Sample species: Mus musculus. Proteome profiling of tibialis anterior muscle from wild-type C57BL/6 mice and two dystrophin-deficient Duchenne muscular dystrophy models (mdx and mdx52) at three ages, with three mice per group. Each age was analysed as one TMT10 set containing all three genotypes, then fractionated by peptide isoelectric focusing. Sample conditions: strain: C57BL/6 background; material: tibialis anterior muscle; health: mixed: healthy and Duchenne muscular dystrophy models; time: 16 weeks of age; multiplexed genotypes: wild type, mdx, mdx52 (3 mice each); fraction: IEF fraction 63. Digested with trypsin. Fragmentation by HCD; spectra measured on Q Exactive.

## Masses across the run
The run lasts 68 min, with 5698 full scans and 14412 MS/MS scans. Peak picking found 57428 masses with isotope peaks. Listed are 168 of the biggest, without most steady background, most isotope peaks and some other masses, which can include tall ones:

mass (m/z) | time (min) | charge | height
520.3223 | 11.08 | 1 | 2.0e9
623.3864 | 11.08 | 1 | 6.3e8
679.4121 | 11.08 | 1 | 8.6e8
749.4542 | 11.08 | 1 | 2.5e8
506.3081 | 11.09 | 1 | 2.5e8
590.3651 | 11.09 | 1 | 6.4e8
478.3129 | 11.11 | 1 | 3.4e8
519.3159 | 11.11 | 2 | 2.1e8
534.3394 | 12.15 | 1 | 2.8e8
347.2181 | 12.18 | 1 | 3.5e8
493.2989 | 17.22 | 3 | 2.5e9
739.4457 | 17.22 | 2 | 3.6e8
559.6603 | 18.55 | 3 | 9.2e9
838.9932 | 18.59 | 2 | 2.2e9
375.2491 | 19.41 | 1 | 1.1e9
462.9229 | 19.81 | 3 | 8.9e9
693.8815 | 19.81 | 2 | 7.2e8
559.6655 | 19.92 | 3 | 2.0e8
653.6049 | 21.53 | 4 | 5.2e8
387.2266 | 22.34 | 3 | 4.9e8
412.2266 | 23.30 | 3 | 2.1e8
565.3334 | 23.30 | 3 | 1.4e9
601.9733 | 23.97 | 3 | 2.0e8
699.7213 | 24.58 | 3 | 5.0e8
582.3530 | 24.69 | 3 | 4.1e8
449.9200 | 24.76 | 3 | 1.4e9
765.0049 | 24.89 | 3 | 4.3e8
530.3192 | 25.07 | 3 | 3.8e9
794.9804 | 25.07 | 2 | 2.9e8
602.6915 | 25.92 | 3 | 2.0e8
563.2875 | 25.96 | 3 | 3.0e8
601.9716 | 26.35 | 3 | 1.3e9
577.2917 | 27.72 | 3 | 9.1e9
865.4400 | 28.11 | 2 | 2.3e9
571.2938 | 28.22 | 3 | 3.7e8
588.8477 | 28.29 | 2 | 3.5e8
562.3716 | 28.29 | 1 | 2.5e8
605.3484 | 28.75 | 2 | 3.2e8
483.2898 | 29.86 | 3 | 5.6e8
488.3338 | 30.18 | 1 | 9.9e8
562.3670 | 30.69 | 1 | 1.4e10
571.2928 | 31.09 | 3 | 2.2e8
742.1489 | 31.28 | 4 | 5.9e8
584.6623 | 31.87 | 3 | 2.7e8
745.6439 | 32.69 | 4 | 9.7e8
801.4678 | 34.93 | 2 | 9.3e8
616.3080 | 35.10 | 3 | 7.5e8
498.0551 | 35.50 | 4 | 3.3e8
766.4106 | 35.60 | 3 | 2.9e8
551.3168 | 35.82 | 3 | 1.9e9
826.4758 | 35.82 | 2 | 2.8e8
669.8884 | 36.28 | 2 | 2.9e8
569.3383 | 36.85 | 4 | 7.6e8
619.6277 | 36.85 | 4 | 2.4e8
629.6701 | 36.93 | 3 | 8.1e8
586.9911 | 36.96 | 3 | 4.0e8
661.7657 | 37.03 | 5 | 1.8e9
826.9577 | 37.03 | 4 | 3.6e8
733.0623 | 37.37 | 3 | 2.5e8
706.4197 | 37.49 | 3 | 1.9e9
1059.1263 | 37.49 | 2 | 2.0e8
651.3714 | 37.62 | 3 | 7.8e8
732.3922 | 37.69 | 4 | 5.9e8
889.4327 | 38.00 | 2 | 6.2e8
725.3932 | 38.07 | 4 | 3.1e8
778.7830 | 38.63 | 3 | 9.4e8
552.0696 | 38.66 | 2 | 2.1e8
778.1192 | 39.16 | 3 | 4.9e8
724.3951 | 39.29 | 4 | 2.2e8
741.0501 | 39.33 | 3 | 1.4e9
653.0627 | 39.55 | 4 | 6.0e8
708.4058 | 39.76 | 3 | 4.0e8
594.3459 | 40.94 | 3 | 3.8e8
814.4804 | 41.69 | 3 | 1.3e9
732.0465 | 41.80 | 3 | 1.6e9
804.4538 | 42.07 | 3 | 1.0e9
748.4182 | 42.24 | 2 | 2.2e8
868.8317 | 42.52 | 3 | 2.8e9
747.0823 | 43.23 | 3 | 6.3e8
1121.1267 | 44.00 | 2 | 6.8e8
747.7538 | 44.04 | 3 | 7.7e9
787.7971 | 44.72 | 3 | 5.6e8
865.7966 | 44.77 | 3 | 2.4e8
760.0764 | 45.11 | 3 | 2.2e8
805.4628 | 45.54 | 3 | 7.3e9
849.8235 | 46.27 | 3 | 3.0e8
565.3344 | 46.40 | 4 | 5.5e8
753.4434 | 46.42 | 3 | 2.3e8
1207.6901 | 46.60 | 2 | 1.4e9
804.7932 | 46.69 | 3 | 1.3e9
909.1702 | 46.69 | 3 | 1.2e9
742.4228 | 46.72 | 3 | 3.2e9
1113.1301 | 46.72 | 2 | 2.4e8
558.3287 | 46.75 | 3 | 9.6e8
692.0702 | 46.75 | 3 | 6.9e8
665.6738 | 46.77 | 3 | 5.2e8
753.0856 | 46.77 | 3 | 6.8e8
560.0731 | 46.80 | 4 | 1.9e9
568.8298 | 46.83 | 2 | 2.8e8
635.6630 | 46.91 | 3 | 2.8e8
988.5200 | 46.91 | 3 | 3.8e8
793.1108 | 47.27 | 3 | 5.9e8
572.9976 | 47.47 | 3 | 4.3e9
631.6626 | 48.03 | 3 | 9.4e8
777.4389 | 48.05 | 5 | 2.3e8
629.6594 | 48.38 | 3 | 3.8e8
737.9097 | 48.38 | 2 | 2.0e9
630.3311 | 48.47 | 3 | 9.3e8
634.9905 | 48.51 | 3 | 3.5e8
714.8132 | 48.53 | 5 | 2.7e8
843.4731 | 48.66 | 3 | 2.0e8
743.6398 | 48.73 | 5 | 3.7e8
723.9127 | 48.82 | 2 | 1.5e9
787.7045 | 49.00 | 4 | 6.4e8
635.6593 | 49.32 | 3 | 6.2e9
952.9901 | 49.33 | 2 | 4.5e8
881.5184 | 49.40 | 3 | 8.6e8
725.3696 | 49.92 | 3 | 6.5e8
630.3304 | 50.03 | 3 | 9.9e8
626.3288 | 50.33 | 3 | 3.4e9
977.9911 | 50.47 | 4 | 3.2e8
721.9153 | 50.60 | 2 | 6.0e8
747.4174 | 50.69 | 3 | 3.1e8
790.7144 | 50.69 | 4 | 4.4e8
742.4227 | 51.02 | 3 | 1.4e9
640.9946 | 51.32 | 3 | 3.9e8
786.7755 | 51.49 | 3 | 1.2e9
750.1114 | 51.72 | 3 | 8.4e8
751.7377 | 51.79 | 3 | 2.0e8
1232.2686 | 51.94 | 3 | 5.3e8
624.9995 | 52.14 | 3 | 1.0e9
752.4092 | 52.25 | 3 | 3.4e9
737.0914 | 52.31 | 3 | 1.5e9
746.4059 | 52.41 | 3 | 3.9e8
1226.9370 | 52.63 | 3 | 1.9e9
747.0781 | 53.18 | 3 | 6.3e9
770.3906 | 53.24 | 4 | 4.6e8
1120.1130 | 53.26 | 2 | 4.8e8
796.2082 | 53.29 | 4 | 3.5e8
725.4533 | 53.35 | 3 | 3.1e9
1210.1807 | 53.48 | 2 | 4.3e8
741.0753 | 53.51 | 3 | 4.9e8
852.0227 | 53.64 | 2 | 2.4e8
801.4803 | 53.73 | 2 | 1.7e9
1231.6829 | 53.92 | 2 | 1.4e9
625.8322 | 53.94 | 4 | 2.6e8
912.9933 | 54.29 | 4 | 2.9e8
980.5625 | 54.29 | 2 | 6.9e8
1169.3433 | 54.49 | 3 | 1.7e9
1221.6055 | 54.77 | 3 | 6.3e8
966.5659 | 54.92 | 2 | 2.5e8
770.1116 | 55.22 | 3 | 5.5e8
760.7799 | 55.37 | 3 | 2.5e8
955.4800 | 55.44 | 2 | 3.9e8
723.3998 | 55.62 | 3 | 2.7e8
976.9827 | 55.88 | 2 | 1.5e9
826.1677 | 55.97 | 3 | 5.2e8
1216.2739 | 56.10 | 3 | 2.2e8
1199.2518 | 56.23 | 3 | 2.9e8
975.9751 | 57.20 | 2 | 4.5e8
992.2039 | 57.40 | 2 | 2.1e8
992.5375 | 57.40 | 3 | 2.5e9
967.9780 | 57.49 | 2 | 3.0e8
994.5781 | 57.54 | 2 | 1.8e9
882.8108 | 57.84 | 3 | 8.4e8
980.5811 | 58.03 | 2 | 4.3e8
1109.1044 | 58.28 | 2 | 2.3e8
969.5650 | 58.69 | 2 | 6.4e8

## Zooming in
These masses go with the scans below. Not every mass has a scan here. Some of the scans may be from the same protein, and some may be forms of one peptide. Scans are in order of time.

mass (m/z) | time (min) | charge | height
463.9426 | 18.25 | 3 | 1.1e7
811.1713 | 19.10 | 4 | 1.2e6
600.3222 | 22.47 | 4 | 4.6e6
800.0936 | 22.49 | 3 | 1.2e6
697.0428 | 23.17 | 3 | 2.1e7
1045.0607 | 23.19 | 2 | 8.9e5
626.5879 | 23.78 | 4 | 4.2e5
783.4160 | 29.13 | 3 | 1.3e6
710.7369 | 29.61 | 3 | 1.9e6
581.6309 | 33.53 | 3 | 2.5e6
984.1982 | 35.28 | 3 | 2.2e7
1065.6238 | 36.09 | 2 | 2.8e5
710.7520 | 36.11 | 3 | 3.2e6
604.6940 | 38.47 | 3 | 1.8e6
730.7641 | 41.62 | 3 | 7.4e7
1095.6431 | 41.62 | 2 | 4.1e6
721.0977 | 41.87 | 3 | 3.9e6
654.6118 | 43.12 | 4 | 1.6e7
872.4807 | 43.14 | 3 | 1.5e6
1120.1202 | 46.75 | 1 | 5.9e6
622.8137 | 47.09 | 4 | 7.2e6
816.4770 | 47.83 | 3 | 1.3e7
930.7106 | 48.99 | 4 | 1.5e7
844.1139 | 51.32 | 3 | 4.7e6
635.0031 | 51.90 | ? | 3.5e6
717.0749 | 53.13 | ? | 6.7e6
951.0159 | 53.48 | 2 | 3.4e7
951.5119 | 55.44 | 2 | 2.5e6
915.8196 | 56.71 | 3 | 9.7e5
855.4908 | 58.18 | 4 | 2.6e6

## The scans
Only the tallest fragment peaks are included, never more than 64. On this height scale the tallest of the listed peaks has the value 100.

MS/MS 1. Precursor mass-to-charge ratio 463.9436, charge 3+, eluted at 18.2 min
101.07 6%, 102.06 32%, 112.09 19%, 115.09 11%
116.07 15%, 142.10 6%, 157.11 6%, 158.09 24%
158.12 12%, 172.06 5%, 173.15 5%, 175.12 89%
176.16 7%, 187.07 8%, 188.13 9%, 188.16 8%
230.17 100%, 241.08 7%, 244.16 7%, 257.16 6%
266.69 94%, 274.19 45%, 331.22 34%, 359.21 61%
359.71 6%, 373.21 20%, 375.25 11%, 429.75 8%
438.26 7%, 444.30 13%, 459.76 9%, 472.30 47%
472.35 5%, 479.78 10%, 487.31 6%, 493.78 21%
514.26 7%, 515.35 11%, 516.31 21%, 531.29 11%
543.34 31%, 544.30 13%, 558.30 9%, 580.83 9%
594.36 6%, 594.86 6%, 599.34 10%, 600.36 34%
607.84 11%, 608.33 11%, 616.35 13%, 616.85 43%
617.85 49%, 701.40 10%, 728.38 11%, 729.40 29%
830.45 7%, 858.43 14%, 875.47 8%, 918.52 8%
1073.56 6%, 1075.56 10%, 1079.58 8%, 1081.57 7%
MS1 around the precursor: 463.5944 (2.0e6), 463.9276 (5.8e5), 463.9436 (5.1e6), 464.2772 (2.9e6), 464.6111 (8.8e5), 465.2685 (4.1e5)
Ion assignments: 102.06 -> Imm-E, 112.09 -> Imm-R-17, 157.11 -> y1-18, 158.09 -> y1-17, 175.12 -> y1, 187.07 -> internal-GE, 230.17 -> cleaved tag, 266.69 -> y2(2+), 331.22 -> y3(2+), 359.21 -> b1, 444.30 -> a2, 459.76 -> y6(2+), 472.30 -> b2, 487.31 -> internal-EK[TMT6plex], 515.35 -> y2-17, 516.31 -> y7(2+), 543.34 -> b3, 600.36 -> b4, 616.35 -> internal-EEK[TMT6plex], 701.40 -> a5, 729.40 -> b5, 830.45 -> y5-17, 858.43 -> b6, 918.52 -> y6
Potential peptides:
  [TMT6plex]-EIAGEEK[TMT6plex]R | 98%

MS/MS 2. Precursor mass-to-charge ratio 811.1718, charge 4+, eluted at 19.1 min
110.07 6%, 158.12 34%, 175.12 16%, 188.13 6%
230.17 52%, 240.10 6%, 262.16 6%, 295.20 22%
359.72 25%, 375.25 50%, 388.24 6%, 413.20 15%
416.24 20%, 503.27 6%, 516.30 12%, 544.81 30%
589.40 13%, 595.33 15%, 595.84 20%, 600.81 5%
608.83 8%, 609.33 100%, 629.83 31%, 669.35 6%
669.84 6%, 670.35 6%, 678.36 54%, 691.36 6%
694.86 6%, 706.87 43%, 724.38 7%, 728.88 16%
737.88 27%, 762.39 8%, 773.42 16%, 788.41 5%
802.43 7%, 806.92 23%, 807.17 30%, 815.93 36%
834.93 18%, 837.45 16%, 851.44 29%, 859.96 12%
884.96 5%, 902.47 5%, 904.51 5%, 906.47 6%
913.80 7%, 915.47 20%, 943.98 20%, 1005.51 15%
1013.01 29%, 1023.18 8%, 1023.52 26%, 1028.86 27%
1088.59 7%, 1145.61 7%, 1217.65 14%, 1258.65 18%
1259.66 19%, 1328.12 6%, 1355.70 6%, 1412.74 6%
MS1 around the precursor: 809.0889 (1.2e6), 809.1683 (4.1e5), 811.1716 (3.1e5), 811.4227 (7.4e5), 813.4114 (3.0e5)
Ion assignments: 175.12 -> y1, 230.17 -> cleaved tag, 295.20 -> y3(2+), 359.72 -> y4(2+), 388.24 -> a2, 416.24 -> b2, 503.27 -> b3, 516.30 -> b6(2+), 544.81 -> b7(2+), 589.40 -> y3, 600.81 -> b8-17(2+), 609.33 -> b8(2+), 629.83 -> y10(2+), 669.35 -> y11-18(2+), 669.84 -> y11-17(2+), 670.35 -> y11-17(2+)+i, 678.36 -> y11(2+), 706.87 -> y12(2+), 728.88 -> b11-18(2+), 737.88 -> b11(2+), 762.39 -> y13-17(2+), 806.92 -> parent-17(4+), 807.17 -> parent-17(4+)+i, 815.93 -> b13(2+), 834.93 -> y15(2+), 851.44 -> b14(2+), 904.51 -> y6, 906.47 -> b15-18(2+), 913.80 -> y24(3+), 915.47 -> b15(2+), 943.98 -> b16(2+), 1013.01 -> y19(2+), 1023.18 -> b26(3+), 1145.61 -> y9, 1217.65 -> b8, 1258.65 -> y10, 1259.66 -> y10+i, 1355.70 -> y11, 1412.74 -> y12
Potential peptides:
  [TMT6plex]-GESGNK[TMT6plex]GEP[Oxidation]GSVGAQGPP[Oxidation]GPSGEEGK[TMT6plex]R | 70%

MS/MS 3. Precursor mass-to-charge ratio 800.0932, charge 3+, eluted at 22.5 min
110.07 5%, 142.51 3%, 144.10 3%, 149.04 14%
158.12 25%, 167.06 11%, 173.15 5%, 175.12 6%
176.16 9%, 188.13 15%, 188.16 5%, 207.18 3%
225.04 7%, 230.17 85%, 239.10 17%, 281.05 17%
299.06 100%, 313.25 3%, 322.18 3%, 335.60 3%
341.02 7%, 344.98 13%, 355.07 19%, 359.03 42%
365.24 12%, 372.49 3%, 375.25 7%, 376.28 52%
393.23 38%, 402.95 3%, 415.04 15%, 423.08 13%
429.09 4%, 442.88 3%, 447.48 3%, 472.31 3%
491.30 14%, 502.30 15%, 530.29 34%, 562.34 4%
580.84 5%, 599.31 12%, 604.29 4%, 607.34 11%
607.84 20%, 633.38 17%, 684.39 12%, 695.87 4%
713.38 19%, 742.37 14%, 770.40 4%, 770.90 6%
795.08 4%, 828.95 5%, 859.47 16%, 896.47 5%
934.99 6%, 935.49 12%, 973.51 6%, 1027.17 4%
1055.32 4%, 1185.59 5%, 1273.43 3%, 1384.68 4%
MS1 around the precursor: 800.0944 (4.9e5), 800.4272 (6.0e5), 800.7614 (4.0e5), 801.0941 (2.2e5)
Ion assignments: 110.07 -> Imm-H, 230.17 -> cleaved tag, 365.24 -> a1, 376.28 -> y1, 393.23 -> b1, 491.30 -> y2, 502.30 -> a2, 530.29 -> b2, 562.34 -> y3, 607.34 -> b6(2+), 633.38 -> y4, 684.39 -> internal-PDK[TMT6plex]N, 713.38 -> b8(2+), 742.37 -> b4, 770.40 -> b9(2+), 770.90 -> b9(2+)+i, 828.95 -> y11(2+), 859.47 -> y6, 896.47 -> internal-PDK[TMT6plex]NPD, 934.99 -> y13(2+), 935.49 -> y13(2+)+i, 973.51 -> y7, 1185.59 -> y9
Potential peptides:
  [TMT6plex]-YHPDK[TMT6plex]NPDNPEAADK[TMT6plex] | 99%

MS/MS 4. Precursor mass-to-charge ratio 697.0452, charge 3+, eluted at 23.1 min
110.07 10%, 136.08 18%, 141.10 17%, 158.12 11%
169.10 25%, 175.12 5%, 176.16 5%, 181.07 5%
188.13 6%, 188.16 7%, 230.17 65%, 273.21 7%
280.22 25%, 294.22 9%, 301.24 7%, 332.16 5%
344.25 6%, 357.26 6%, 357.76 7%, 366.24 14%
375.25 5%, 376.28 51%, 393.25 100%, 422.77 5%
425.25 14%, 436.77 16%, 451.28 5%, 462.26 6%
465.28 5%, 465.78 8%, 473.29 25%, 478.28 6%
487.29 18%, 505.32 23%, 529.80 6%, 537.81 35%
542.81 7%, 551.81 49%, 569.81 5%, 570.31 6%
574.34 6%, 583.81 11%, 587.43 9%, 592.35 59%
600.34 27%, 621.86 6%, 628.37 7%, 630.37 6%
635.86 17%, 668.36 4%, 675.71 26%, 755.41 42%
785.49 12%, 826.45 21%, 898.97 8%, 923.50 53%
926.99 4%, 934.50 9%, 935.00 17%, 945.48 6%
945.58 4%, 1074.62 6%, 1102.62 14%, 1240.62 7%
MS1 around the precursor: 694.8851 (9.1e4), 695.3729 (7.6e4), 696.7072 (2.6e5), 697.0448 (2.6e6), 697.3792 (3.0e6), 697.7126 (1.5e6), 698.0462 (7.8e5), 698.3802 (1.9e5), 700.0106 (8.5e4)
Ion assignments: 136.08 -> Imm-Y, 230.17 -> cleaved tag, 294.22 -> b1(2+), 332.16 -> internal-PAY, 376.28 -> y1, 425.25 -> b3(2+), 462.26 -> y6(2+), 505.32 -> y2, 574.34 -> y3-18, 583.81 -> b6(2+), 587.43 -> b1, 592.35 -> y3, 675.71 -> parent-64(3+), 755.41 -> y4, 785.49 -> b3-64, 826.45 -> y5, 923.50 -> y6, 1102.62 -> b6-64, 1240.62 -> y9
Potential peptides:
  [TMT6plex]-K[TMT6plex]M[Oxidation]DSTEPAYSEK[TMT6plex] | 99%

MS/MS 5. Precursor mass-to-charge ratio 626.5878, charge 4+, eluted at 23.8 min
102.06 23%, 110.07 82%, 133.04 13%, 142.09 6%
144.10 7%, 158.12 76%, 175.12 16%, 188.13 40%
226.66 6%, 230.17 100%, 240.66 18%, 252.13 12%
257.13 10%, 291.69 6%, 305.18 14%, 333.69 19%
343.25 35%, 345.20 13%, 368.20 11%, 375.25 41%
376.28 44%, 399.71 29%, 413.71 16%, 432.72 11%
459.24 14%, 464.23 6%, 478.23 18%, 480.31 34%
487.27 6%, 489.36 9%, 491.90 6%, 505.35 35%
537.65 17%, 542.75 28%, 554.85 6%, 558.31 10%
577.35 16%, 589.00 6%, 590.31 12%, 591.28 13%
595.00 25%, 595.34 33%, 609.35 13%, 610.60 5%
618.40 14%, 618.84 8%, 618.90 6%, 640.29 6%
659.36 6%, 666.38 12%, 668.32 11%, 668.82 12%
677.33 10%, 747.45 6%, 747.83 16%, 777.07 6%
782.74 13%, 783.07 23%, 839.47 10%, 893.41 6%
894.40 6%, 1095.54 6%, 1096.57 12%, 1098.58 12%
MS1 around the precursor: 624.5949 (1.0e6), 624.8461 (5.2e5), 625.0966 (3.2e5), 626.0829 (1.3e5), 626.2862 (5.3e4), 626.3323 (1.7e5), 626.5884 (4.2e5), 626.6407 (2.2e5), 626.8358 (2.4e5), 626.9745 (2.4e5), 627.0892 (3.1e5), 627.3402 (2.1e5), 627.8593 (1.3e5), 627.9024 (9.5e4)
Ion assignments: 102.06 -> Imm-E, 230.17 -> cleaved tag, 376.28 -> y1, 489.36 -> y2, 505.35 -> y4(2+), 537.65 -> y10(3+), 590.31 -> b4, 677.33 -> b5, 747.83 -> b13(2+), 893.41 -> b7, 894.40 -> b7+i
Potential peptides:
  [TMT6plex]-EGSSSSEGRGDTDK[TMT6plex]YLK[TMT6plex] | 90%

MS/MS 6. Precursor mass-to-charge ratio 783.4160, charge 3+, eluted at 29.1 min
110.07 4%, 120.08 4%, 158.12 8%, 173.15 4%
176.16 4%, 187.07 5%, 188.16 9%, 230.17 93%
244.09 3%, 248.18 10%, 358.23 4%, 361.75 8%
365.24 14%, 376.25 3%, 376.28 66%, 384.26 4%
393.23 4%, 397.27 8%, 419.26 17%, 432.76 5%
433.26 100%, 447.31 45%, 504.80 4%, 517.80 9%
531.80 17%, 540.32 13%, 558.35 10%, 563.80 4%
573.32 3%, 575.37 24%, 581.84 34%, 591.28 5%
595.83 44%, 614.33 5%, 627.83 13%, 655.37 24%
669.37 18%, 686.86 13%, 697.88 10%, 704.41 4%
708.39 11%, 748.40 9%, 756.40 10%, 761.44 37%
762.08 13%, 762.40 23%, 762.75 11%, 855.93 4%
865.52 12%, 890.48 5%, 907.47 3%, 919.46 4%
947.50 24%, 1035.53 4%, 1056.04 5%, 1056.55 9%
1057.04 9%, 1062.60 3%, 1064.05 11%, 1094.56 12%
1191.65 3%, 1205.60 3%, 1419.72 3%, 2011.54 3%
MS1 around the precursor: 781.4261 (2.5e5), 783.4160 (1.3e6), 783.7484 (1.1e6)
Ion assignments: 120.08 -> Imm-F, 187.07 -> internal-GE, 230.17 -> cleaved tag, 244.09 -> internal-GEG, 365.24 -> a1, 376.28 -> y1, 393.23 -> b1, 433.26 -> b3(2+), 447.31 -> y2, 558.35 -> y3-17, 563.80 -> b5(2+), 575.37 -> y3, 627.83 -> b6(2+), 704.41 -> y4, 761.44 -> y5, 762.08 -> parent-64(3+), 865.52 -> b3, 890.48 -> y6, 947.50 -> y7, 1062.60 -> b5-64, 1094.56 -> y8, 1205.60 -> y9-17, 1419.72 -> y11-64
Potential peptides:
  [TMT6plex]-YK[TMT6plex]DM[Oxidation]NQFGEGEQAK[TMT6plex] | 90%

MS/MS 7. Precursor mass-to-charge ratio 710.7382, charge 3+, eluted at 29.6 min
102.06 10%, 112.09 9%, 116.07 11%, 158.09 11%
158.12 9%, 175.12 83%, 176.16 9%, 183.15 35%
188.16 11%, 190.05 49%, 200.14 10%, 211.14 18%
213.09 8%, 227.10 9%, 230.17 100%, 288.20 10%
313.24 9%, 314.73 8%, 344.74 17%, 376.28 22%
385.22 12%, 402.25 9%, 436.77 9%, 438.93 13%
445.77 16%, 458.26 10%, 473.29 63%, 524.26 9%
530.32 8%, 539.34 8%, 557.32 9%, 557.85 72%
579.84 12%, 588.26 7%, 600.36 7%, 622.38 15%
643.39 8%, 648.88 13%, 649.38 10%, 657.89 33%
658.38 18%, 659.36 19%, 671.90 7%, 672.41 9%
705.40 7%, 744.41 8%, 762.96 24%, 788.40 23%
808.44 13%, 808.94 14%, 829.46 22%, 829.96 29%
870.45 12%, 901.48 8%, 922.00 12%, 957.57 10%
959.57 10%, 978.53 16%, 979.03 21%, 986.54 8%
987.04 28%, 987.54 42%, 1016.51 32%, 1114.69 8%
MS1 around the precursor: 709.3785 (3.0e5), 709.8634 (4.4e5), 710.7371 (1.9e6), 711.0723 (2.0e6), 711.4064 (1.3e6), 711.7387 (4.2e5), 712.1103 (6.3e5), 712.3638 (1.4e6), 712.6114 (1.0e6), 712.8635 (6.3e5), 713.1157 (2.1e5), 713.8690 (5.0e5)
Ion assignments: 102.06 -> Imm-E, 112.09 -> Imm-R-17, 158.09 -> y1-17, 175.12 -> y1, 230.17 -> cleaved tag, 288.20 -> y2, 385.22 -> y3-17, 402.25 -> y3, 473.29 -> b2, 530.32 -> b3, 557.85 -> y7(2+), 600.36 -> internal-K[TMT6plex]NQ, 643.39 -> y5, 659.36 -> b4, 671.90 -> y9(2+), 672.41 -> y9(2+)+i, 744.41 -> b9(2+), 788.40 -> b5, 808.44 -> b10(2+), 808.94 -> b10(2+)+i, 829.46 -> y12(2+), 829.96 -> y12(2+)+i, 901.48 -> b6, 922.00 -> b12(2+), 1016.51 -> b7, 1114.69 -> y7
Potential peptides:
  K[TMT6plex]DGEEIDK[TMT6plex]NQINIR | 95%

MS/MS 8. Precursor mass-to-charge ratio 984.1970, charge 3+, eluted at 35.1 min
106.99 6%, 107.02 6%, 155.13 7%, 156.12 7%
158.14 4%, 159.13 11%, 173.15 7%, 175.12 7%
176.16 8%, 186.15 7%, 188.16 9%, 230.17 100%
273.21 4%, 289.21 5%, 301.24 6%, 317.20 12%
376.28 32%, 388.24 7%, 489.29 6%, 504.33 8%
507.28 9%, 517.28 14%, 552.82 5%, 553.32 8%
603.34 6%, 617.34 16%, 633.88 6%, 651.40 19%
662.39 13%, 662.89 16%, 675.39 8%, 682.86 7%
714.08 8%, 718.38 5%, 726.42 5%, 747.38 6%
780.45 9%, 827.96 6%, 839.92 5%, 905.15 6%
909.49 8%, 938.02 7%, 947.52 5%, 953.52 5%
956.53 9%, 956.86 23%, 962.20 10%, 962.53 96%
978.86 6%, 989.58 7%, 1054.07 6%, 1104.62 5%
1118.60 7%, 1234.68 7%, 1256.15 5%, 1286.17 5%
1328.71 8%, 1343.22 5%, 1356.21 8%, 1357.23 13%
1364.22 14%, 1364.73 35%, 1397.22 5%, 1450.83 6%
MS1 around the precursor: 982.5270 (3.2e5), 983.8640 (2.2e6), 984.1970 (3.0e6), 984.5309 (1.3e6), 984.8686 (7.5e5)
Ion assignments: 230.17 -> cleaved tag, 289.21 -> a1, 317.20 -> b1, 376.28 -> y1, 388.24 -> b2, 489.29 -> a3, 504.33 -> y2, 517.28 -> b3, 552.82 -> b6(2+), 553.32 -> b6(2+)+i, 617.34 -> b7(2+), 633.88 -> y6(2+), 651.40 -> y3, 682.86 -> b8(2+), 718.38 -> b9(2+), 747.38 -> b5, 780.45 -> y4, 909.49 -> y5, 962.53 -> parent-64(3+), 1104.62 -> b6, 1450.83 -> y8-64
Potential peptides:
  [TMT6plex]-SAETEK[TMT6plex]EMATM[Oxidation]K[TMT6plex]EEFQK[TMT6plex] with an M+1 precursor | 98%

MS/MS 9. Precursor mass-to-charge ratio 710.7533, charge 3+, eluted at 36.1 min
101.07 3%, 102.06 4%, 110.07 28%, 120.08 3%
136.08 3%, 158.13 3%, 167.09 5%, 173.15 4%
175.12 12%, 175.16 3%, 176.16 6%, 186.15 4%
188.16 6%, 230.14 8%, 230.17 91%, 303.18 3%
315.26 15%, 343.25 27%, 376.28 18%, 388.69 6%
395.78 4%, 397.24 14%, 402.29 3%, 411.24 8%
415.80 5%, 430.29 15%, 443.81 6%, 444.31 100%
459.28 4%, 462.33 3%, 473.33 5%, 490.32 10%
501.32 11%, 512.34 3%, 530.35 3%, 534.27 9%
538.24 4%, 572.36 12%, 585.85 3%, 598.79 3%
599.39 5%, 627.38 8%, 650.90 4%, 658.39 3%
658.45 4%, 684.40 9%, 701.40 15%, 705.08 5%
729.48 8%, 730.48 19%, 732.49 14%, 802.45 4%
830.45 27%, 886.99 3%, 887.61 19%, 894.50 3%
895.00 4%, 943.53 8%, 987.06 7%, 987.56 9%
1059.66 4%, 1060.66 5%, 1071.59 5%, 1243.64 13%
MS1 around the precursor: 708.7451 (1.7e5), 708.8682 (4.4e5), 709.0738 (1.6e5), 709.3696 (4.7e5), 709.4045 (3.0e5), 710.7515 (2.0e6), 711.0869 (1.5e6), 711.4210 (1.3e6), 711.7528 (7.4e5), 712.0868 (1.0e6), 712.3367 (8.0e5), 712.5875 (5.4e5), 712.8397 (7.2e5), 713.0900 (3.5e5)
Ion assignments: 101.07 -> Imm-Q, 102.06 -> Imm-E, 230.17 -> cleaved tag, 315.26 -> a1, 343.25 -> b1, 376.28 -> y1, 402.29 -> a2, 415.80 -> y3(2+), 430.29 -> b2, 444.31 -> y4(2+), 473.33 -> a3, 501.32 -> b3, 512.34 -> internal-GPK[TMT6plex], 572.36 -> b4, 585.85 -> y7-17(2+), 650.90 -> y8(2+), 701.40 -> b5, 705.08 -> parent-17(3+), 802.45 -> a6, 830.45 -> b6, 887.61 -> y4, 894.50 -> y13(2+), 895.00 -> y13(2+)+i, 943.53 -> b7, 1059.66 -> y6, 1060.66 -> y6+i, 1071.59 -> b8, 1243.64 -> b10
Potential peptides:
  [TMT6plex]-LSAAEEIQGDGPK[TMT6plex]K[TMT6plex] | 99%

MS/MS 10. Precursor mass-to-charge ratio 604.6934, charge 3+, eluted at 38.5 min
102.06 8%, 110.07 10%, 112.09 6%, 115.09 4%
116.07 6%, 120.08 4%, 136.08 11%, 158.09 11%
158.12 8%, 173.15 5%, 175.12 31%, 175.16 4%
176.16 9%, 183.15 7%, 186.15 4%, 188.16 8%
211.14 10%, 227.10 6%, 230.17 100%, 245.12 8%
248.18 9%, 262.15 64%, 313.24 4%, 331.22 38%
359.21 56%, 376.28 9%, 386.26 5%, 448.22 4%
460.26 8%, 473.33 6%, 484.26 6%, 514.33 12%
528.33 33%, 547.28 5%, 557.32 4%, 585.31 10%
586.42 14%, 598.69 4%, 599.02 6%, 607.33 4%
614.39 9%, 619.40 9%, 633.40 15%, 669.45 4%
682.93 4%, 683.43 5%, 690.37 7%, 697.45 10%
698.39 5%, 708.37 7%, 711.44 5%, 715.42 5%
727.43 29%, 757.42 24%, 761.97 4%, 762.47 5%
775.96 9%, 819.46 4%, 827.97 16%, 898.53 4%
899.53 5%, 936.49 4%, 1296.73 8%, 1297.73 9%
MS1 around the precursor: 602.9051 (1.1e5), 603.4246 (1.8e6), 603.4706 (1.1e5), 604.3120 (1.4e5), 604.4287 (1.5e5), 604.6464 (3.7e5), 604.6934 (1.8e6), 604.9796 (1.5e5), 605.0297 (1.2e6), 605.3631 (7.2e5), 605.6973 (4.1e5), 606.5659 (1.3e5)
Ion assignments: 102.06 -> Imm-E, 112.09 -> Imm-R-17, 158.09 -> y1-17, 175.12 -> y1, 183.15 -> internal-PL-28, 211.14 -> internal-PL, 227.10 -> internal-PE, 230.17 -> cleaved tag, 245.12 -> y2-17, 262.15 -> y2, 331.22 -> a1, 359.21 -> b1, 448.22 -> y4, 528.33 -> b5(2+), 547.28 -> y5, 557.32 -> a3, 585.31 -> b3, 598.69 -> parent-18(3+), 599.02 -> parent-17(3+), 614.39 -> y9(2+), 633.40 -> b7(2+), 682.93 -> b8(2+), 683.43 -> b8(2+)+i, 697.45 -> internal-PELK[TMT6plex], 698.39 -> b4, 711.44 -> b9(2+), 727.43 -> y11(2+), 757.42 -> y7, 775.96 -> b10(2+)
Potential peptides:
  [TMT6plex]-EPELK[TMT6plex]PLVGESR | 99%

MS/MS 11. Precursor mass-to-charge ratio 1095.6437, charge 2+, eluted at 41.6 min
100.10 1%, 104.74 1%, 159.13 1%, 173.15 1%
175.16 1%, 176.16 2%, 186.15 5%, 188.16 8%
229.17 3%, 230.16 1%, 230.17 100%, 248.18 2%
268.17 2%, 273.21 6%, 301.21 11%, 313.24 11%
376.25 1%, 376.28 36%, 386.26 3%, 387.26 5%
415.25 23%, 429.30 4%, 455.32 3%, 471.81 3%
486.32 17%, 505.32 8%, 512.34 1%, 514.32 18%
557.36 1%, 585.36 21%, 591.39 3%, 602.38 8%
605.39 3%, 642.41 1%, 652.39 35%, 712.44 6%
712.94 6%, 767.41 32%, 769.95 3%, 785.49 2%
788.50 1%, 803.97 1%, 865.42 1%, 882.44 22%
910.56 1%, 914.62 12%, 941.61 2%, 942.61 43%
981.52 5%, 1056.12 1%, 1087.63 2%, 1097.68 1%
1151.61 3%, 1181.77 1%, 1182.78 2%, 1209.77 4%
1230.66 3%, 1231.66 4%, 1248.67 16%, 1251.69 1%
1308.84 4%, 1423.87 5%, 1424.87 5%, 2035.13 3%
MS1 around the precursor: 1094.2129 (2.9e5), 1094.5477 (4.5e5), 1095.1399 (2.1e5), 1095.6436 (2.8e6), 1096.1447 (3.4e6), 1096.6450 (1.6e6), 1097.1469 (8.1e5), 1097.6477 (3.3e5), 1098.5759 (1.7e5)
Ion assignments: 230.17 -> cleaved tag, 268.17 -> internal-PGL, 273.21 -> a1, 301.21 -> b1, 376.28 -> y1, 387.26 -> a2, 415.25 -> b2, 429.30 -> internal-AK[TMT6plex], 455.32 -> internal-K[TMT6plex]P, 486.32 -> a3, 505.32 -> y2, 512.34 -> internal-K[TMT6plex]PG, 514.32 -> b3, 557.36 -> a4, 585.36 -> b4, 605.39 -> b8(2+), 642.41 -> internal-NVAK[TMT6plex], 652.39 -> y3, 712.44 -> b10(2+), 712.94 -> b10(2+)+i, 767.41 -> y4, 769.95 -> b11(2+), 865.42 -> y5-17, 882.44 -> y5, 914.62 -> a5, 942.61 -> b5, 981.52 -> y6, 1151.61 -> y8, 1181.77 -> a8, 1182.78 -> a8+i, 1209.77 -> b8, 1230.66 -> y9-18, 1231.66 -> y9-18+i, 1248.67 -> y9, 1308.84 -> b9, 1423.87 -> b10, 1424.87 -> b10+i
Potential peptides:
  [TMT6plex]-ANVAK[TMT6plex]PGLVDDFEK[TMT6plex] | 99%

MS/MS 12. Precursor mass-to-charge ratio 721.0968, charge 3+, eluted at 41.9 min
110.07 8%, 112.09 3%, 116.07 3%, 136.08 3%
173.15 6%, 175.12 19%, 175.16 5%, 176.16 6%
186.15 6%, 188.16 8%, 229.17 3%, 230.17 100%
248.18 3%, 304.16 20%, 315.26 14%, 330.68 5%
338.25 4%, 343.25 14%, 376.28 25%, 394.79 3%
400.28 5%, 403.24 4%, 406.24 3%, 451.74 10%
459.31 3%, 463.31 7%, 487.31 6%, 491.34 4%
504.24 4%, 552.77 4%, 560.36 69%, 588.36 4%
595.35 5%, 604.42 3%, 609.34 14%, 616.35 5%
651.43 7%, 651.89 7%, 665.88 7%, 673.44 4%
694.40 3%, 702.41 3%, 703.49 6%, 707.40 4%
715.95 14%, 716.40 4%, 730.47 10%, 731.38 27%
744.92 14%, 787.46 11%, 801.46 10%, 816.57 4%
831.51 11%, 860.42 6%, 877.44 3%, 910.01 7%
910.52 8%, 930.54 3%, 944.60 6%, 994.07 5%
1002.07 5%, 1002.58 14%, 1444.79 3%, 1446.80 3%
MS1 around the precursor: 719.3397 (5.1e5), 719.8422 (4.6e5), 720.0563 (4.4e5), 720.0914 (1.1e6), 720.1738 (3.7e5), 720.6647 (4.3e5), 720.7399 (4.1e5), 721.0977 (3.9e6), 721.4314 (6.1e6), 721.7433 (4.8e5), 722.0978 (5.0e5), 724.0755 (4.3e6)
Ion assignments: 230.17 -> cleaved tag, 315.26 -> a1, 343.25 -> b1, 376.28 -> y1, 400.28 -> b2, 459.31 -> a3, 463.31 -> y2, 487.31 -> b3, 560.36 -> y3, 588.36 -> a4, 609.34 -> b7(2+), 616.35 -> b4, 651.43 -> y8(2+), 665.88 -> b8(2+), 673.44 -> y4, 707.40 -> b9-18(2+), 715.95 -> y9(2+), 730.47 -> y5, 731.38 -> b5, 744.92 -> b10(2+), 801.46 -> b11(2+), 831.51 -> y6, 860.42 -> b6, 910.01 -> y13(2+), 910.52 -> y13(2+)+i, 944.60 -> y7
Potential peptides:
  [TMT6plex]-IGSEDEK[TMT6plex]LTGLPSK[TMT6plex] | 99%

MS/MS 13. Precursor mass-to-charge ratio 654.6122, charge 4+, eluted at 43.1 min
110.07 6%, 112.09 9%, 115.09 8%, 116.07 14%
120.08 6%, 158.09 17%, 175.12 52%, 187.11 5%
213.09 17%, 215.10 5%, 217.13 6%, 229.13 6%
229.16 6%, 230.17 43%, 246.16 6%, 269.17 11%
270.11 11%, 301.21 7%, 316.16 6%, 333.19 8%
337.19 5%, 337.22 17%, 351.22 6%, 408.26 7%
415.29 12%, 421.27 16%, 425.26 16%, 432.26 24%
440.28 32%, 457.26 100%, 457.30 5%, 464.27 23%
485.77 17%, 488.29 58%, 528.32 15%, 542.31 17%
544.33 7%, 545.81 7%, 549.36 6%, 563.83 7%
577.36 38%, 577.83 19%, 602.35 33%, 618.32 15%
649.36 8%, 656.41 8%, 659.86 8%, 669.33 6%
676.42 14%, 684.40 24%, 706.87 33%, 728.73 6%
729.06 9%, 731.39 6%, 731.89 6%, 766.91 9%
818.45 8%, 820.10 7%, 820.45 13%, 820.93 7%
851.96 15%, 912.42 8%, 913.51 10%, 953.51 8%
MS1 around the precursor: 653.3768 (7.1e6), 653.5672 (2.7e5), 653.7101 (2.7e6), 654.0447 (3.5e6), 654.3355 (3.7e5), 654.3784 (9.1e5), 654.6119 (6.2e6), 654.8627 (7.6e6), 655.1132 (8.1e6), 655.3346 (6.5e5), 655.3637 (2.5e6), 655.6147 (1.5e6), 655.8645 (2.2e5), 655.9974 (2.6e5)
Ion assignments: 112.09 -> Imm-R-17, 120.08 -> Imm-F, 158.09 -> y1-17, 175.12 -> y1, 187.11 -> internal-VS, 213.09 -> internal-PD, 215.10 -> internal-AE[Methyl], 229.13 -> y2-17, 229.16 -> b2(2+), 230.17 -> cleaved tag, 246.16 -> y2, 269.17 -> b3-17(2+), 270.11 -> internal-PDG, 301.21 -> b1, 316.16 -> y3-17, 333.19 -> y3, 351.22 -> b4(2+), 415.29 -> internal-K[TMT6plex]G, 432.26 -> y4, 440.28 -> b2-17, 457.26 -> b6(2+), 457.30 -> b2, 485.77 -> b7(2+), 488.29 -> y7(2+), 542.31 -> b8(2+), 544.33 -> internal-K[TMT6plex]GE, 545.81 -> y8(2+), 577.83 -> b9(2+), 602.35 -> y9(2+), 618.32 -> y6, 649.36 -> b10(2+), 659.86 -> y10(2+), 684.40 -> b4-17, 706.87 -> b11(2+), 728.73 -> b16(3+), 729.06 -> b16(3+)+i, 731.39 -> y11(2+), 731.89 -> y11(2+)+i, 766.91 -> y12(2+), 820.93 -> b13(2+), 851.96 -> y14(2+), 913.51 -> b6, 953.51 -> b7-17
Potential peptides:
  [TMT6plex]-ARPFPDGLAE[Methyl]DIDK[TMT6plex]GEVSAR | 90%

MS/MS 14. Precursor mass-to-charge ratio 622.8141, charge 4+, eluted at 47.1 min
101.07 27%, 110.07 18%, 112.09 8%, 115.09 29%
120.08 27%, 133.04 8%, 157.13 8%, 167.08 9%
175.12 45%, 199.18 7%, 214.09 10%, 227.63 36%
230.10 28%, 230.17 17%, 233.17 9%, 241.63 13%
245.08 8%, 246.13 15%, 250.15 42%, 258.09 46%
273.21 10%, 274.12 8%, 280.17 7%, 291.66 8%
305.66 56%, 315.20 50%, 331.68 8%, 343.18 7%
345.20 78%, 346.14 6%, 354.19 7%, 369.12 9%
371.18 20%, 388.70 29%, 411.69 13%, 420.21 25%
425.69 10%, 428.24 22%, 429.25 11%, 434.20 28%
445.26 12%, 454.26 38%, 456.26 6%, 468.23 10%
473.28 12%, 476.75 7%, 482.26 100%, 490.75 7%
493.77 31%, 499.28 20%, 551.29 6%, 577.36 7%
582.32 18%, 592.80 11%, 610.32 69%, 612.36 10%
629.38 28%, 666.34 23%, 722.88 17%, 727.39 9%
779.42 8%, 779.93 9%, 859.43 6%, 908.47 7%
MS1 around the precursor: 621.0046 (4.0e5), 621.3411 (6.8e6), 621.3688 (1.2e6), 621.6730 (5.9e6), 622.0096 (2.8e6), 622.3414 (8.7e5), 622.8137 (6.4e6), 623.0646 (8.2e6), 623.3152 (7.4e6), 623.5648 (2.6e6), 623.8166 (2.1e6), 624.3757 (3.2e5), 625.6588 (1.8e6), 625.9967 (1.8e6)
Ion assignments: 101.07 -> Imm-Q, 110.07 -> Imm-H, 112.09 -> Imm-R-17, 120.08 -> Imm-F, 133.04 -> Imm-C(cam), 175.12 -> y1, 230.10 -> internal-PC[Carbamidomethyl]-28, 230.17 -> cleaved tag, 241.63 -> b2(2+), 245.08 -> internal-DE, 246.13 -> internal-C[Carbamidomethyl]I-28, 258.09 -> internal-PC[Carbamidomethyl], 274.12 -> internal-C[Carbamidomethyl]I, 305.66 -> b3(2+), 315.20 -> y6(2+), 345.20 -> b1, 354.19 -> b4(2+), 371.18 -> internal-PC[Carbamidomethyl]I, 425.69 -> b5-17(2+), 428.24 -> y4-17, 429.25 -> y8(2+), 434.20 -> b5(2+), 445.26 -> y4, 454.26 -> a2, 482.26 -> b2, 490.75 -> b6(2+), 493.77 -> y9(2+), 551.29 -> y10(2+), 582.32 -> a3, 610.32 -> b3, 612.36 -> y6-17, 629.38 -> y6, 727.39 -> y7-17
Potential peptides:
  [TMT6plex]-DHQPC[Carbamidomethyl]IIFM[Oxidation]DEIDAIGGRR | 99%

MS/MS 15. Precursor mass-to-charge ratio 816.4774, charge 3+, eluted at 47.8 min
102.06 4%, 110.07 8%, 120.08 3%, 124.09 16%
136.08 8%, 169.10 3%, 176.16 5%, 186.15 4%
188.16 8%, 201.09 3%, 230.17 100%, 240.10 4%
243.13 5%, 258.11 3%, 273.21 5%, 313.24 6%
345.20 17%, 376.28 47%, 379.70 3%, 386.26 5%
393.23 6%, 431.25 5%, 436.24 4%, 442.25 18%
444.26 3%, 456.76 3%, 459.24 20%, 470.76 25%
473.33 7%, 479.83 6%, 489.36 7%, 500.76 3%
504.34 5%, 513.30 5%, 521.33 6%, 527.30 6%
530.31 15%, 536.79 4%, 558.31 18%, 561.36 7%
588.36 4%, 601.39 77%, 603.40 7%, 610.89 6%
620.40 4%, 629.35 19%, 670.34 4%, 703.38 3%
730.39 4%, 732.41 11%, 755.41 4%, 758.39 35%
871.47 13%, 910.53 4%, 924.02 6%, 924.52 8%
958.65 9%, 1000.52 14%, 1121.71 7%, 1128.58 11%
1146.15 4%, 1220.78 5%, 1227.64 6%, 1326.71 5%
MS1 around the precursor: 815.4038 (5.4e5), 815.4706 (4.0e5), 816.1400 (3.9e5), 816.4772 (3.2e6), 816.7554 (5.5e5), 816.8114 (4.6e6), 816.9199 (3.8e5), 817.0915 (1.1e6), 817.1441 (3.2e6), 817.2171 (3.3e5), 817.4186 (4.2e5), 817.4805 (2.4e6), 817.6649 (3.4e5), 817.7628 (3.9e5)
Ion assignments: 102.06 -> Imm-E, 136.08 -> Imm-Y, 201.09 -> internal-AE, 230.17 -> cleaved tag, 240.10 -> internal-EQ-18, 243.13 -> internal-EL, 258.11 -> internal-EQ, 345.20 -> b1, 376.28 -> y1, 431.25 -> a2, 459.24 -> b2, 479.83 -> y4(2+), 504.34 -> y2, 521.33 -> internal-YK[TMT6plex], 530.31 -> a3, 558.31 -> b3, 561.36 -> y5(2+), 601.39 -> y3, 610.89 -> y6(2+), 620.40 -> internal-VYK[TMT6plex], 629.35 -> b4, 730.39 -> a5, 758.39 -> b5, 871.47 -> b6, 924.02 -> b12(2+), 924.52 -> b12(2+)+i, 958.65 -> y4, 1000.52 -> b7, 1121.71 -> y5, 1128.58 -> b8, 1220.78 -> y6, 1227.64 -> b9, 1326.71 -> b10
Potential peptides:
  [TMT6plex]-DNVAELEQVVYK[TMT6plex]PQK[TMT6plex] | 99%

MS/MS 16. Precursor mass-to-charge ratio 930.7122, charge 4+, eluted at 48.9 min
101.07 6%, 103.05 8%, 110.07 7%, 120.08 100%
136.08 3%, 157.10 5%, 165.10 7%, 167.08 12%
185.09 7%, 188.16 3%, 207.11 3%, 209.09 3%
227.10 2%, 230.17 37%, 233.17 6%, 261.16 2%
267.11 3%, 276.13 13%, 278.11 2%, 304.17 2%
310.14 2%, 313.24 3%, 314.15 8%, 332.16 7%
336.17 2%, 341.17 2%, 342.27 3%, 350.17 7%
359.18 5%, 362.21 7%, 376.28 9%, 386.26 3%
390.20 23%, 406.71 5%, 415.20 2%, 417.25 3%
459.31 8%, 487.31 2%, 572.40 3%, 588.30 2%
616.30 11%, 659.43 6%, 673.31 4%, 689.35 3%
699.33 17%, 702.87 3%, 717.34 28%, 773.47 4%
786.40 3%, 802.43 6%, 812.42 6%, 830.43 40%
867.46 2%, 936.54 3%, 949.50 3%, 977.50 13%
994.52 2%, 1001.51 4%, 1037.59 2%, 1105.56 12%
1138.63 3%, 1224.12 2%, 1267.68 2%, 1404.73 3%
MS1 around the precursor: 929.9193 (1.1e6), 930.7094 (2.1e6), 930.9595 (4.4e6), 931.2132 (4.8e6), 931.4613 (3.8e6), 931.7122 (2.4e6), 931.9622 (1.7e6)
Ion assignments: 101.07 -> Imm-Q, 110.07 -> Imm-H, 120.08 -> Imm-F, 157.10 -> internal-PS-28, 167.08 -> internal-PS-18, 185.09 -> internal-PS, 209.09 -> internal-PE-18, 227.10 -> internal-PE, 230.17 -> cleaved tag, 233.17 -> internal-LF-28, 261.16 -> internal-LF, 267.11 -> internal-HE, 276.13 -> internal-FQ, 314.15 -> internal-PSF-18, 332.16 -> internal-PSF, 350.17 -> internal-TTF, 362.21 -> a1, 376.28 -> y1, 390.20 -> b1, 588.30 -> a3, 616.30 -> b3, 689.35 -> a4, 699.33 -> b4-18, 717.34 -> b4, 802.43 -> a5, 812.42 -> b5-18, 830.43 -> b5, 949.50 -> a6, 977.50 -> b6, 1105.56 -> b7
Potential peptides:
  [TMT6plex]-C[Carbamidomethyl]PETLFQPSFLGMESC[Carbamidomethyl]GIHETTFNSIMK[TMT6plex] | 40%

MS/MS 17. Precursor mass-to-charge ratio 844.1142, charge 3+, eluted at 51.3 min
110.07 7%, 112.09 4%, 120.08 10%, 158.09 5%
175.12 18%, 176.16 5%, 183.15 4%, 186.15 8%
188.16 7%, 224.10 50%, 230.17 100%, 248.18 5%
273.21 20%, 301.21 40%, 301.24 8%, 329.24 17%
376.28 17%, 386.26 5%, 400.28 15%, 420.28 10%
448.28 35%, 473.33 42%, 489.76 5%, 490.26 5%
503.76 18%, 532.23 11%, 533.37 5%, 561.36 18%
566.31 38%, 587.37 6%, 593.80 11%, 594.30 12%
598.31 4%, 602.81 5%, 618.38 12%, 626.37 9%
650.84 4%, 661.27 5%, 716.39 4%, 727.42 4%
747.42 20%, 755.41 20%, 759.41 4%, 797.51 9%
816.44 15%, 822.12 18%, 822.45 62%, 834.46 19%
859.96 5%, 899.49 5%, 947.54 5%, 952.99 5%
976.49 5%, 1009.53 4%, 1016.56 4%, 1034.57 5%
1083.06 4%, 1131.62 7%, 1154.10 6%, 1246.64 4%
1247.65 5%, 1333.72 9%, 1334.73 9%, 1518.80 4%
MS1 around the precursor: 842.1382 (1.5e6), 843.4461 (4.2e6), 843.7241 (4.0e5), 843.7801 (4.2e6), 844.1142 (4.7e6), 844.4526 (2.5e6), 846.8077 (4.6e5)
Ion assignments: 112.09 -> Imm-R-17, 120.08 -> Imm-F, 158.09 -> y1-17, 175.12 -> y1, 230.17 -> cleaved tag, 273.21 -> a1, 301.21 -> b1, 420.28 -> a2, 448.28 -> b2, 532.23 -> y4-64, 533.37 -> a3, 561.36 -> b3, 566.31 -> y7-64(2+), 598.31 -> y7(2+), 618.38 -> b4, 661.27 -> y5-64, 747.42 -> b5, 816.44 -> b6-18, 822.12 -> parent-64(3+), 822.45 -> parent-64(3+)+i, 834.46 -> b6, 947.54 -> b7, 1016.56 -> b8-18, 1034.57 -> b8, 1131.62 -> y7-64, 1246.64 -> y8-64, 1247.65 -> y8-64+i, 1333.72 -> b11, 1334.73 -> b11+i
Potential peptides:
  [TMT6plex]-AFLGESISALDIK[TMT6plex]ENC[Carbamidomethyl]M[Oxidation]R with an M+2 precursor | 98%

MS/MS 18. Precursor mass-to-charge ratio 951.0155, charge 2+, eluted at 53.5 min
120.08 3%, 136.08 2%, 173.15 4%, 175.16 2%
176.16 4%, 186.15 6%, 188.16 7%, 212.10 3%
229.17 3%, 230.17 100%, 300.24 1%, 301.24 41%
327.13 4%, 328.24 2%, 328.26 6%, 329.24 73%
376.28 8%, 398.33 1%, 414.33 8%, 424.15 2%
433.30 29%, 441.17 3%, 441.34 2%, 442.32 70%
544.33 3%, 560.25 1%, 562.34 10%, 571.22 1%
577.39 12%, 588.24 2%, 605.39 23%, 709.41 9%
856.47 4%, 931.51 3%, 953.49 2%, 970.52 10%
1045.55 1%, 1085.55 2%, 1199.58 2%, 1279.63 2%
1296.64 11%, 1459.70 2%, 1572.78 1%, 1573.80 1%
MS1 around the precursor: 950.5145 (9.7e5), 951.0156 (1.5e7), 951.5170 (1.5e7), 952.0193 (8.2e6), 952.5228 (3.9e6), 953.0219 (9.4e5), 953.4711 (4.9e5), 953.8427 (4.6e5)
Ion assignments: 120.08 -> Imm-F, 136.08 -> Imm-Y, 212.10 -> internal-PN, 230.17 -> cleaved tag, 301.24 -> a1, 327.13 -> internal-PND, 329.24 -> b1, 376.28 -> y1, 414.33 -> a2, 433.30 -> y2, 441.17 -> internal-PNDN, 442.32 -> b2, 544.33 -> y3-18, 562.34 -> y3, 577.39 -> a3, 588.24 -> internal-PNDNF, 605.39 -> b3, 709.41 -> y4, 856.47 -> y5, 931.51 -> b6, 953.49 -> y6-17, 970.52 -> y6, 1045.55 -> b7, 1085.55 -> y7, 1199.58 -> y8, 1279.63 -> y9-17, 1296.64 -> y9, 1459.70 -> y10, 1572.78 -> y11
Potential peptides:
  [TMT6plex]-VLYPNDNFFEGK[TMT6plex] | 99%

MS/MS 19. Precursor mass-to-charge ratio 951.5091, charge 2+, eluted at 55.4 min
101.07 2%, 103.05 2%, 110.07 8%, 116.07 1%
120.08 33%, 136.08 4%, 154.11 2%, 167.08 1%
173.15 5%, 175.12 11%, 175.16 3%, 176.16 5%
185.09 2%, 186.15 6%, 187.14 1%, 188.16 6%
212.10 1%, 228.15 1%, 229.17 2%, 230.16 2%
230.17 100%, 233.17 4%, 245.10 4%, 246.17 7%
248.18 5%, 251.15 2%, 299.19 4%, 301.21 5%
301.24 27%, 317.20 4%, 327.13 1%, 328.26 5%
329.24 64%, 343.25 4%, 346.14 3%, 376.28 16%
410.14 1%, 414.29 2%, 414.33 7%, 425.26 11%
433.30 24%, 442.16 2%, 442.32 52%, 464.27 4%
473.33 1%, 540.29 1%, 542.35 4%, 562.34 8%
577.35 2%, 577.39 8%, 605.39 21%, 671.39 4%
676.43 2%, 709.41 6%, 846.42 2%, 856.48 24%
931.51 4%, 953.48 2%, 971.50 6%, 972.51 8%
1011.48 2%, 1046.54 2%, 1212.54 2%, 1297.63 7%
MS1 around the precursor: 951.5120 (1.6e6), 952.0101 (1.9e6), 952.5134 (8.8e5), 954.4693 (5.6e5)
Against scan 18, this peptide measures about 0.99 Da heavier. Recurring here: scan 18's b2, b3, b6, y1, y2, y3, y4 and y5. Shifted by that mass: scan 18's b7 to 1046.54, y6 to 971.50, y9 to 1297.63.
Ion assignments: 120.08 -> Imm-F, 136.08 -> Imm-Y, 212.10 -> internal-PN, 230.17 -> cleaved tag, 301.24 -> a1, 327.13 -> internal-PND, 329.24 -> b1, 376.28 -> y1, 414.33 -> a2, 433.30 -> y2, 442.16 -> internal-PNDN[Deamidated], 442.32 -> b2, 562.34 -> y3, 577.39 -> a3, 605.39 -> b3, 709.41 -> y4, 856.48 -> y5, 931.51 -> b6, 971.50 -> y6, 1046.54 -> b7, 1297.63 -> y9
Potential peptides:
  [TMT6plex]-VLYPNDN[Deamidated]FFEGK[TMT6plex] | 99%

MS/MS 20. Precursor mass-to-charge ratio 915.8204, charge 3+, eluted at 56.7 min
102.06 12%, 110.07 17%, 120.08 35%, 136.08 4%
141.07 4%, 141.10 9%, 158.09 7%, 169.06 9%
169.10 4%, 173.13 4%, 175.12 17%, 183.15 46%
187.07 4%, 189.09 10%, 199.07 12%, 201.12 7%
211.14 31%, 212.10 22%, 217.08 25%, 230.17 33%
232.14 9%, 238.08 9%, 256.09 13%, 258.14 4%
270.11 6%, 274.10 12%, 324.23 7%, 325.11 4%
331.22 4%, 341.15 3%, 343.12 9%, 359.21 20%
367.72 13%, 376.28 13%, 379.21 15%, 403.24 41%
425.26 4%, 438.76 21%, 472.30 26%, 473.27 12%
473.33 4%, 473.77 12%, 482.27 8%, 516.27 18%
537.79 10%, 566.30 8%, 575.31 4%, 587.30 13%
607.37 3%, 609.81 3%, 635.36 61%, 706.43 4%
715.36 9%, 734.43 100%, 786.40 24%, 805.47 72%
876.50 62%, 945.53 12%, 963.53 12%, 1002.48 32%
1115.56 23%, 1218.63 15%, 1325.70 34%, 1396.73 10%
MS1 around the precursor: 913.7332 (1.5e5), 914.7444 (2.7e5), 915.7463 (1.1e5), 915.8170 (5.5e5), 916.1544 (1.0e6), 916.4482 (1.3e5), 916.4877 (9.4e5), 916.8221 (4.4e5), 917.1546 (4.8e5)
Ion assignments: 102.06 -> Imm-E, 110.07 -> Imm-H, 120.08 -> Imm-F, 136.08 -> Imm-Y, 141.10 -> internal-AP-28, 158.09 -> y1-17, 169.06 -> internal-EG-18, 169.10 -> internal-AP, 173.13 -> internal-SI-28, 175.12 -> y1, 183.15 -> internal-PI-28, 187.07 -> internal-EG, 189.09 -> internal-SE-28, 199.07 -> internal-SE-18, 201.12 -> internal-SI, 211.14 -> internal-PI, 217.08 -> internal-SE, 230.17 -> cleaved tag, 232.14 -> y2, 256.09 -> internal-SEG-18, 258.14 -> internal-GSI, 274.10 -> internal-SEG, 324.23 -> internal-PIL, 331.22 -> a1, 359.21 -> b1, 379.21 -> y3, 472.30 -> b2, 516.27 -> y4, 587.30 -> y5, 607.37 -> a3, 635.36 -> b3, 706.43 -> a4, 715.36 -> y6, 734.43 -> b4, 786.40 -> y7, 805.47 -> b5, 876.50 -> b6, 945.53 -> b7-18, 963.53 -> b7, 1002.48 -> y9, 1115.56 -> y10, 1218.63 -> b10-18, 1325.70 -> y12, 1396.73 -> y13
Potential peptides:
  [TMT6plex]-ELYVAASEGSIAPILSEAQAHFGR | 99%

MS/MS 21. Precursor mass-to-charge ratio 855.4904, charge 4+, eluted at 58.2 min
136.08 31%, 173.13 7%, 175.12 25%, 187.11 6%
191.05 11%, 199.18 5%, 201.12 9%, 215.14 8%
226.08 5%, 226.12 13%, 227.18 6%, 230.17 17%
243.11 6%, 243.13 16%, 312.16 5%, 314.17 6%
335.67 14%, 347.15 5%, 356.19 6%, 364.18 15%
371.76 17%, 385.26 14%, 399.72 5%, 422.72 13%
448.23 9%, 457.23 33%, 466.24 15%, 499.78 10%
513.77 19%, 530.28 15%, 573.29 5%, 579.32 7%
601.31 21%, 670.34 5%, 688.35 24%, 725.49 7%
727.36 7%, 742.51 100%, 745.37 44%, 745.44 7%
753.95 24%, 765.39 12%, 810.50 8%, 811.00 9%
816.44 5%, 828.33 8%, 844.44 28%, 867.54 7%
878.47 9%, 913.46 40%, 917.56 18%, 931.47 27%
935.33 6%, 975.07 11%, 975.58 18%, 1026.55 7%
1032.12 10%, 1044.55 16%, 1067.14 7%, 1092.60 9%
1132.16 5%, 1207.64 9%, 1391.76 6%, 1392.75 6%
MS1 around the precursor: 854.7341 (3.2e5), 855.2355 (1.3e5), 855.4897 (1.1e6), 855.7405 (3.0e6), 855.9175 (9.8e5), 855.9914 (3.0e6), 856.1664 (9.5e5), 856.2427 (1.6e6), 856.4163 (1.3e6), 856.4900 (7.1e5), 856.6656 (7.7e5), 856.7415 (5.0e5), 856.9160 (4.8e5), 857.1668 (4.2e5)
Ion assignments: 173.13 -> internal-SL-28, 175.12 -> y1, 187.11 -> internal-VS, 199.18 -> internal-LL-28, 201.12 -> internal-SL, 215.14 -> internal-TI, 227.18 -> internal-LL, 230.17 -> cleaved tag, 243.11 -> internal-GNA, 243.13 -> internal-LE, 314.17 -> internal-LEA, 371.76 -> y4(2+), 385.26 -> y3, 530.28 -> b3, 601.31 -> b4, 670.34 -> b5-18, 688.35 -> b5, 725.49 -> y4-17, 727.36 -> b6-18, 742.51 -> y4, 745.37 -> b6, 745.44 -> y11-17(2+), 753.95 -> y11(2+), 810.50 -> y12(2+), 811.00 -> y12(2+)+i, 816.44 -> a7, 844.44 -> b7, 913.46 -> b8-18, 917.56 -> y14(2+), 931.47 -> b8, 975.07 -> y15(2+), 975.58 -> y15(2+)+i, 1026.55 -> b9-18, 1044.55 -> b9, 1067.14 -> y17(2+)
Potential peptides:
  [TMT6plex]-EGNASGVSLLEALDTILPPTRPTDK[TMT6plex]PLR | 99%

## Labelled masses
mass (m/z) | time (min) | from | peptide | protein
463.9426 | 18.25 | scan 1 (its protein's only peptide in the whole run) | [TMT6plex]-EIAGEEK[TMT6plex]R | Col6a6 (rests on one peptide)
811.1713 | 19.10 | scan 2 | [TMT6plex]-GESGNK[TMT6plex]GEP[Oxidation]GSVGAQGPP[Oxidation]GPSGEEGK[TMT6plex]R (uncertain) | Col1a2, if the peptide is right
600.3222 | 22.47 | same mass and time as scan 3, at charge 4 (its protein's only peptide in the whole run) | [TMT6plex]-YHPDK[TMT6plex]NPDNPEAADK[TMT6plex] | Dnajc5 (rests on one peptide)
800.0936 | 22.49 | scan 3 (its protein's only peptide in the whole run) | [TMT6plex]-YHPDK[TMT6plex]NPDNPEAADK[TMT6plex] | Dnajc5 (rests on one peptide)
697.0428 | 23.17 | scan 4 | [TMT6plex]-K[TMT6plex]M[Oxidation]DSTEPAYSEK[TMT6plex] | Eef1a2
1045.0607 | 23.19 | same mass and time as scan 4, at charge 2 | [TMT6plex]-K[TMT6plex]M[Oxidation]DSTEPAYSEK[TMT6plex] | Eef1a2
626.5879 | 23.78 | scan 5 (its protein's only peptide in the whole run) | [TMT6plex]-EGSSSSEGRGDTDK[TMT6plex]YLK[TMT6plex] | Scaf1 (rests on one peptide)
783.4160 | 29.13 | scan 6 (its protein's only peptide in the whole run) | [TMT6plex]-YK[TMT6plex]DM[Oxidation]NQFGEGEQAK[TMT6plex] | Hdlbp (rests on one peptide)
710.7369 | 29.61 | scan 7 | K[TMT6plex]DGEEIDK[TMT6plex]NQINIR | Mybpc1
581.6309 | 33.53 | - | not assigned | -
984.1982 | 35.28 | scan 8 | [TMT6plex]-SAETEK[TMT6plex]EMATM[Oxidation]K[TMT6plex]EEFQK[TMT6plex] with an M+1 precursor | Myh2 (or a close relative)
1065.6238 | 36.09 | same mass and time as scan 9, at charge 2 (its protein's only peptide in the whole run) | [TMT6plex]-LSAAEEIQGDGPK[TMT6plex]K[TMT6plex] | Patl1 (rests on one peptide)
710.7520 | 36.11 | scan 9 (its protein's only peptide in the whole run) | [TMT6plex]-LSAAEEIQGDGPK[TMT6plex]K[TMT6plex] | Patl1 (rests on one peptide)
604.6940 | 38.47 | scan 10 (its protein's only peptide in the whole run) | [TMT6plex]-EPELK[TMT6plex]PLVGESR | Vps13c (rests on one peptide)
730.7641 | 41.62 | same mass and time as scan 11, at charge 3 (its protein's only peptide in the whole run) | [TMT6plex]-ANVAK[TMT6plex]PGLVDDFEK[TMT6plex] | Atp5pd (rests on one peptide)
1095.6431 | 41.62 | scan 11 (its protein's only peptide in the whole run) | [TMT6plex]-ANVAK[TMT6plex]PGLVDDFEK[TMT6plex] | Atp5pd (rests on one peptide)
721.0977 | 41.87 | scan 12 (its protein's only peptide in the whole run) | [TMT6plex]-IGSEDEK[TMT6plex]LTGLPSK[TMT6plex] | Ptpn2 (rests on one peptide)
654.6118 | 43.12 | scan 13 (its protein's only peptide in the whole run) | [TMT6plex]-ARPFPDGLAE[Methyl]DIDK[TMT6plex]GEVSAR | Eef2 (rests on one peptide)
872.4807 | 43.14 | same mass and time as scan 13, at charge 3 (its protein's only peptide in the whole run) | [TMT6plex]-ARPFPDGLAE[Methyl]DIDK[TMT6plex]GEVSAR | Eef2 (rests on one peptide)
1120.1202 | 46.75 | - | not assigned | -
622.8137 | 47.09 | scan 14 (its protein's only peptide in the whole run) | [TMT6plex]-DHQPC[Carbamidomethyl]IIFM[Oxidation]DEIDAIGGRR | Psmc6 (rests on one peptide)
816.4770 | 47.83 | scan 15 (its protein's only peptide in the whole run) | [TMT6plex]-DNVAELEQVVYK[TMT6plex]PQK[TMT6plex] | Rigi (rests on one peptide)
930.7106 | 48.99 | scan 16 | [TMT6plex]-C[Carbamidomethyl]PETLFQPSFLGMESC[Carbamidomethyl]GIHETTFNSIMK[TMT6plex] (only a guess) | -
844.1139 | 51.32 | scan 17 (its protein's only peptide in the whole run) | [TMT6plex]-AFLGESISALDIK[TMT6plex]ENC[Carbamidomethyl]M[Oxidation]R with an M+2 precursor | Col6a6 (rests on one peptide)
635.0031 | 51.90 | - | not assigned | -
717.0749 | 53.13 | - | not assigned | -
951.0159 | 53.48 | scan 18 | [TMT6plex]-VLYPNDNFFEGK[TMT6plex] | Pygm (or a close relative)
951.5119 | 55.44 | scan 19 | [TMT6plex]-VLYPNDN[Deamidated]FFEGK[TMT6plex] | Pygm (or a close relative)
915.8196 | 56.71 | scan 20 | [TMT6plex]-ELYVAASEGSIAPILSEAQAHFGR | Flad1
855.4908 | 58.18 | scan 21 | [TMT6plex]-EGNASGVSLLEALDTILPPTRPTDK[TMT6plex]PLR | Eef1a2

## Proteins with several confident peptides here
- Scans 1 and 17: 2 peptides of Collagen alpha-6(VI) chain (Col6a6, Q8C6K9). These scans cover residues 249-266 and 581-588 of its 2265 residues.
- Scans 4 and 21: 2 peptides of Elongation factor 1-alpha 2 (Eef1a2, P62631). These scans cover residues 154-165 and 220-247 of its 463 residues.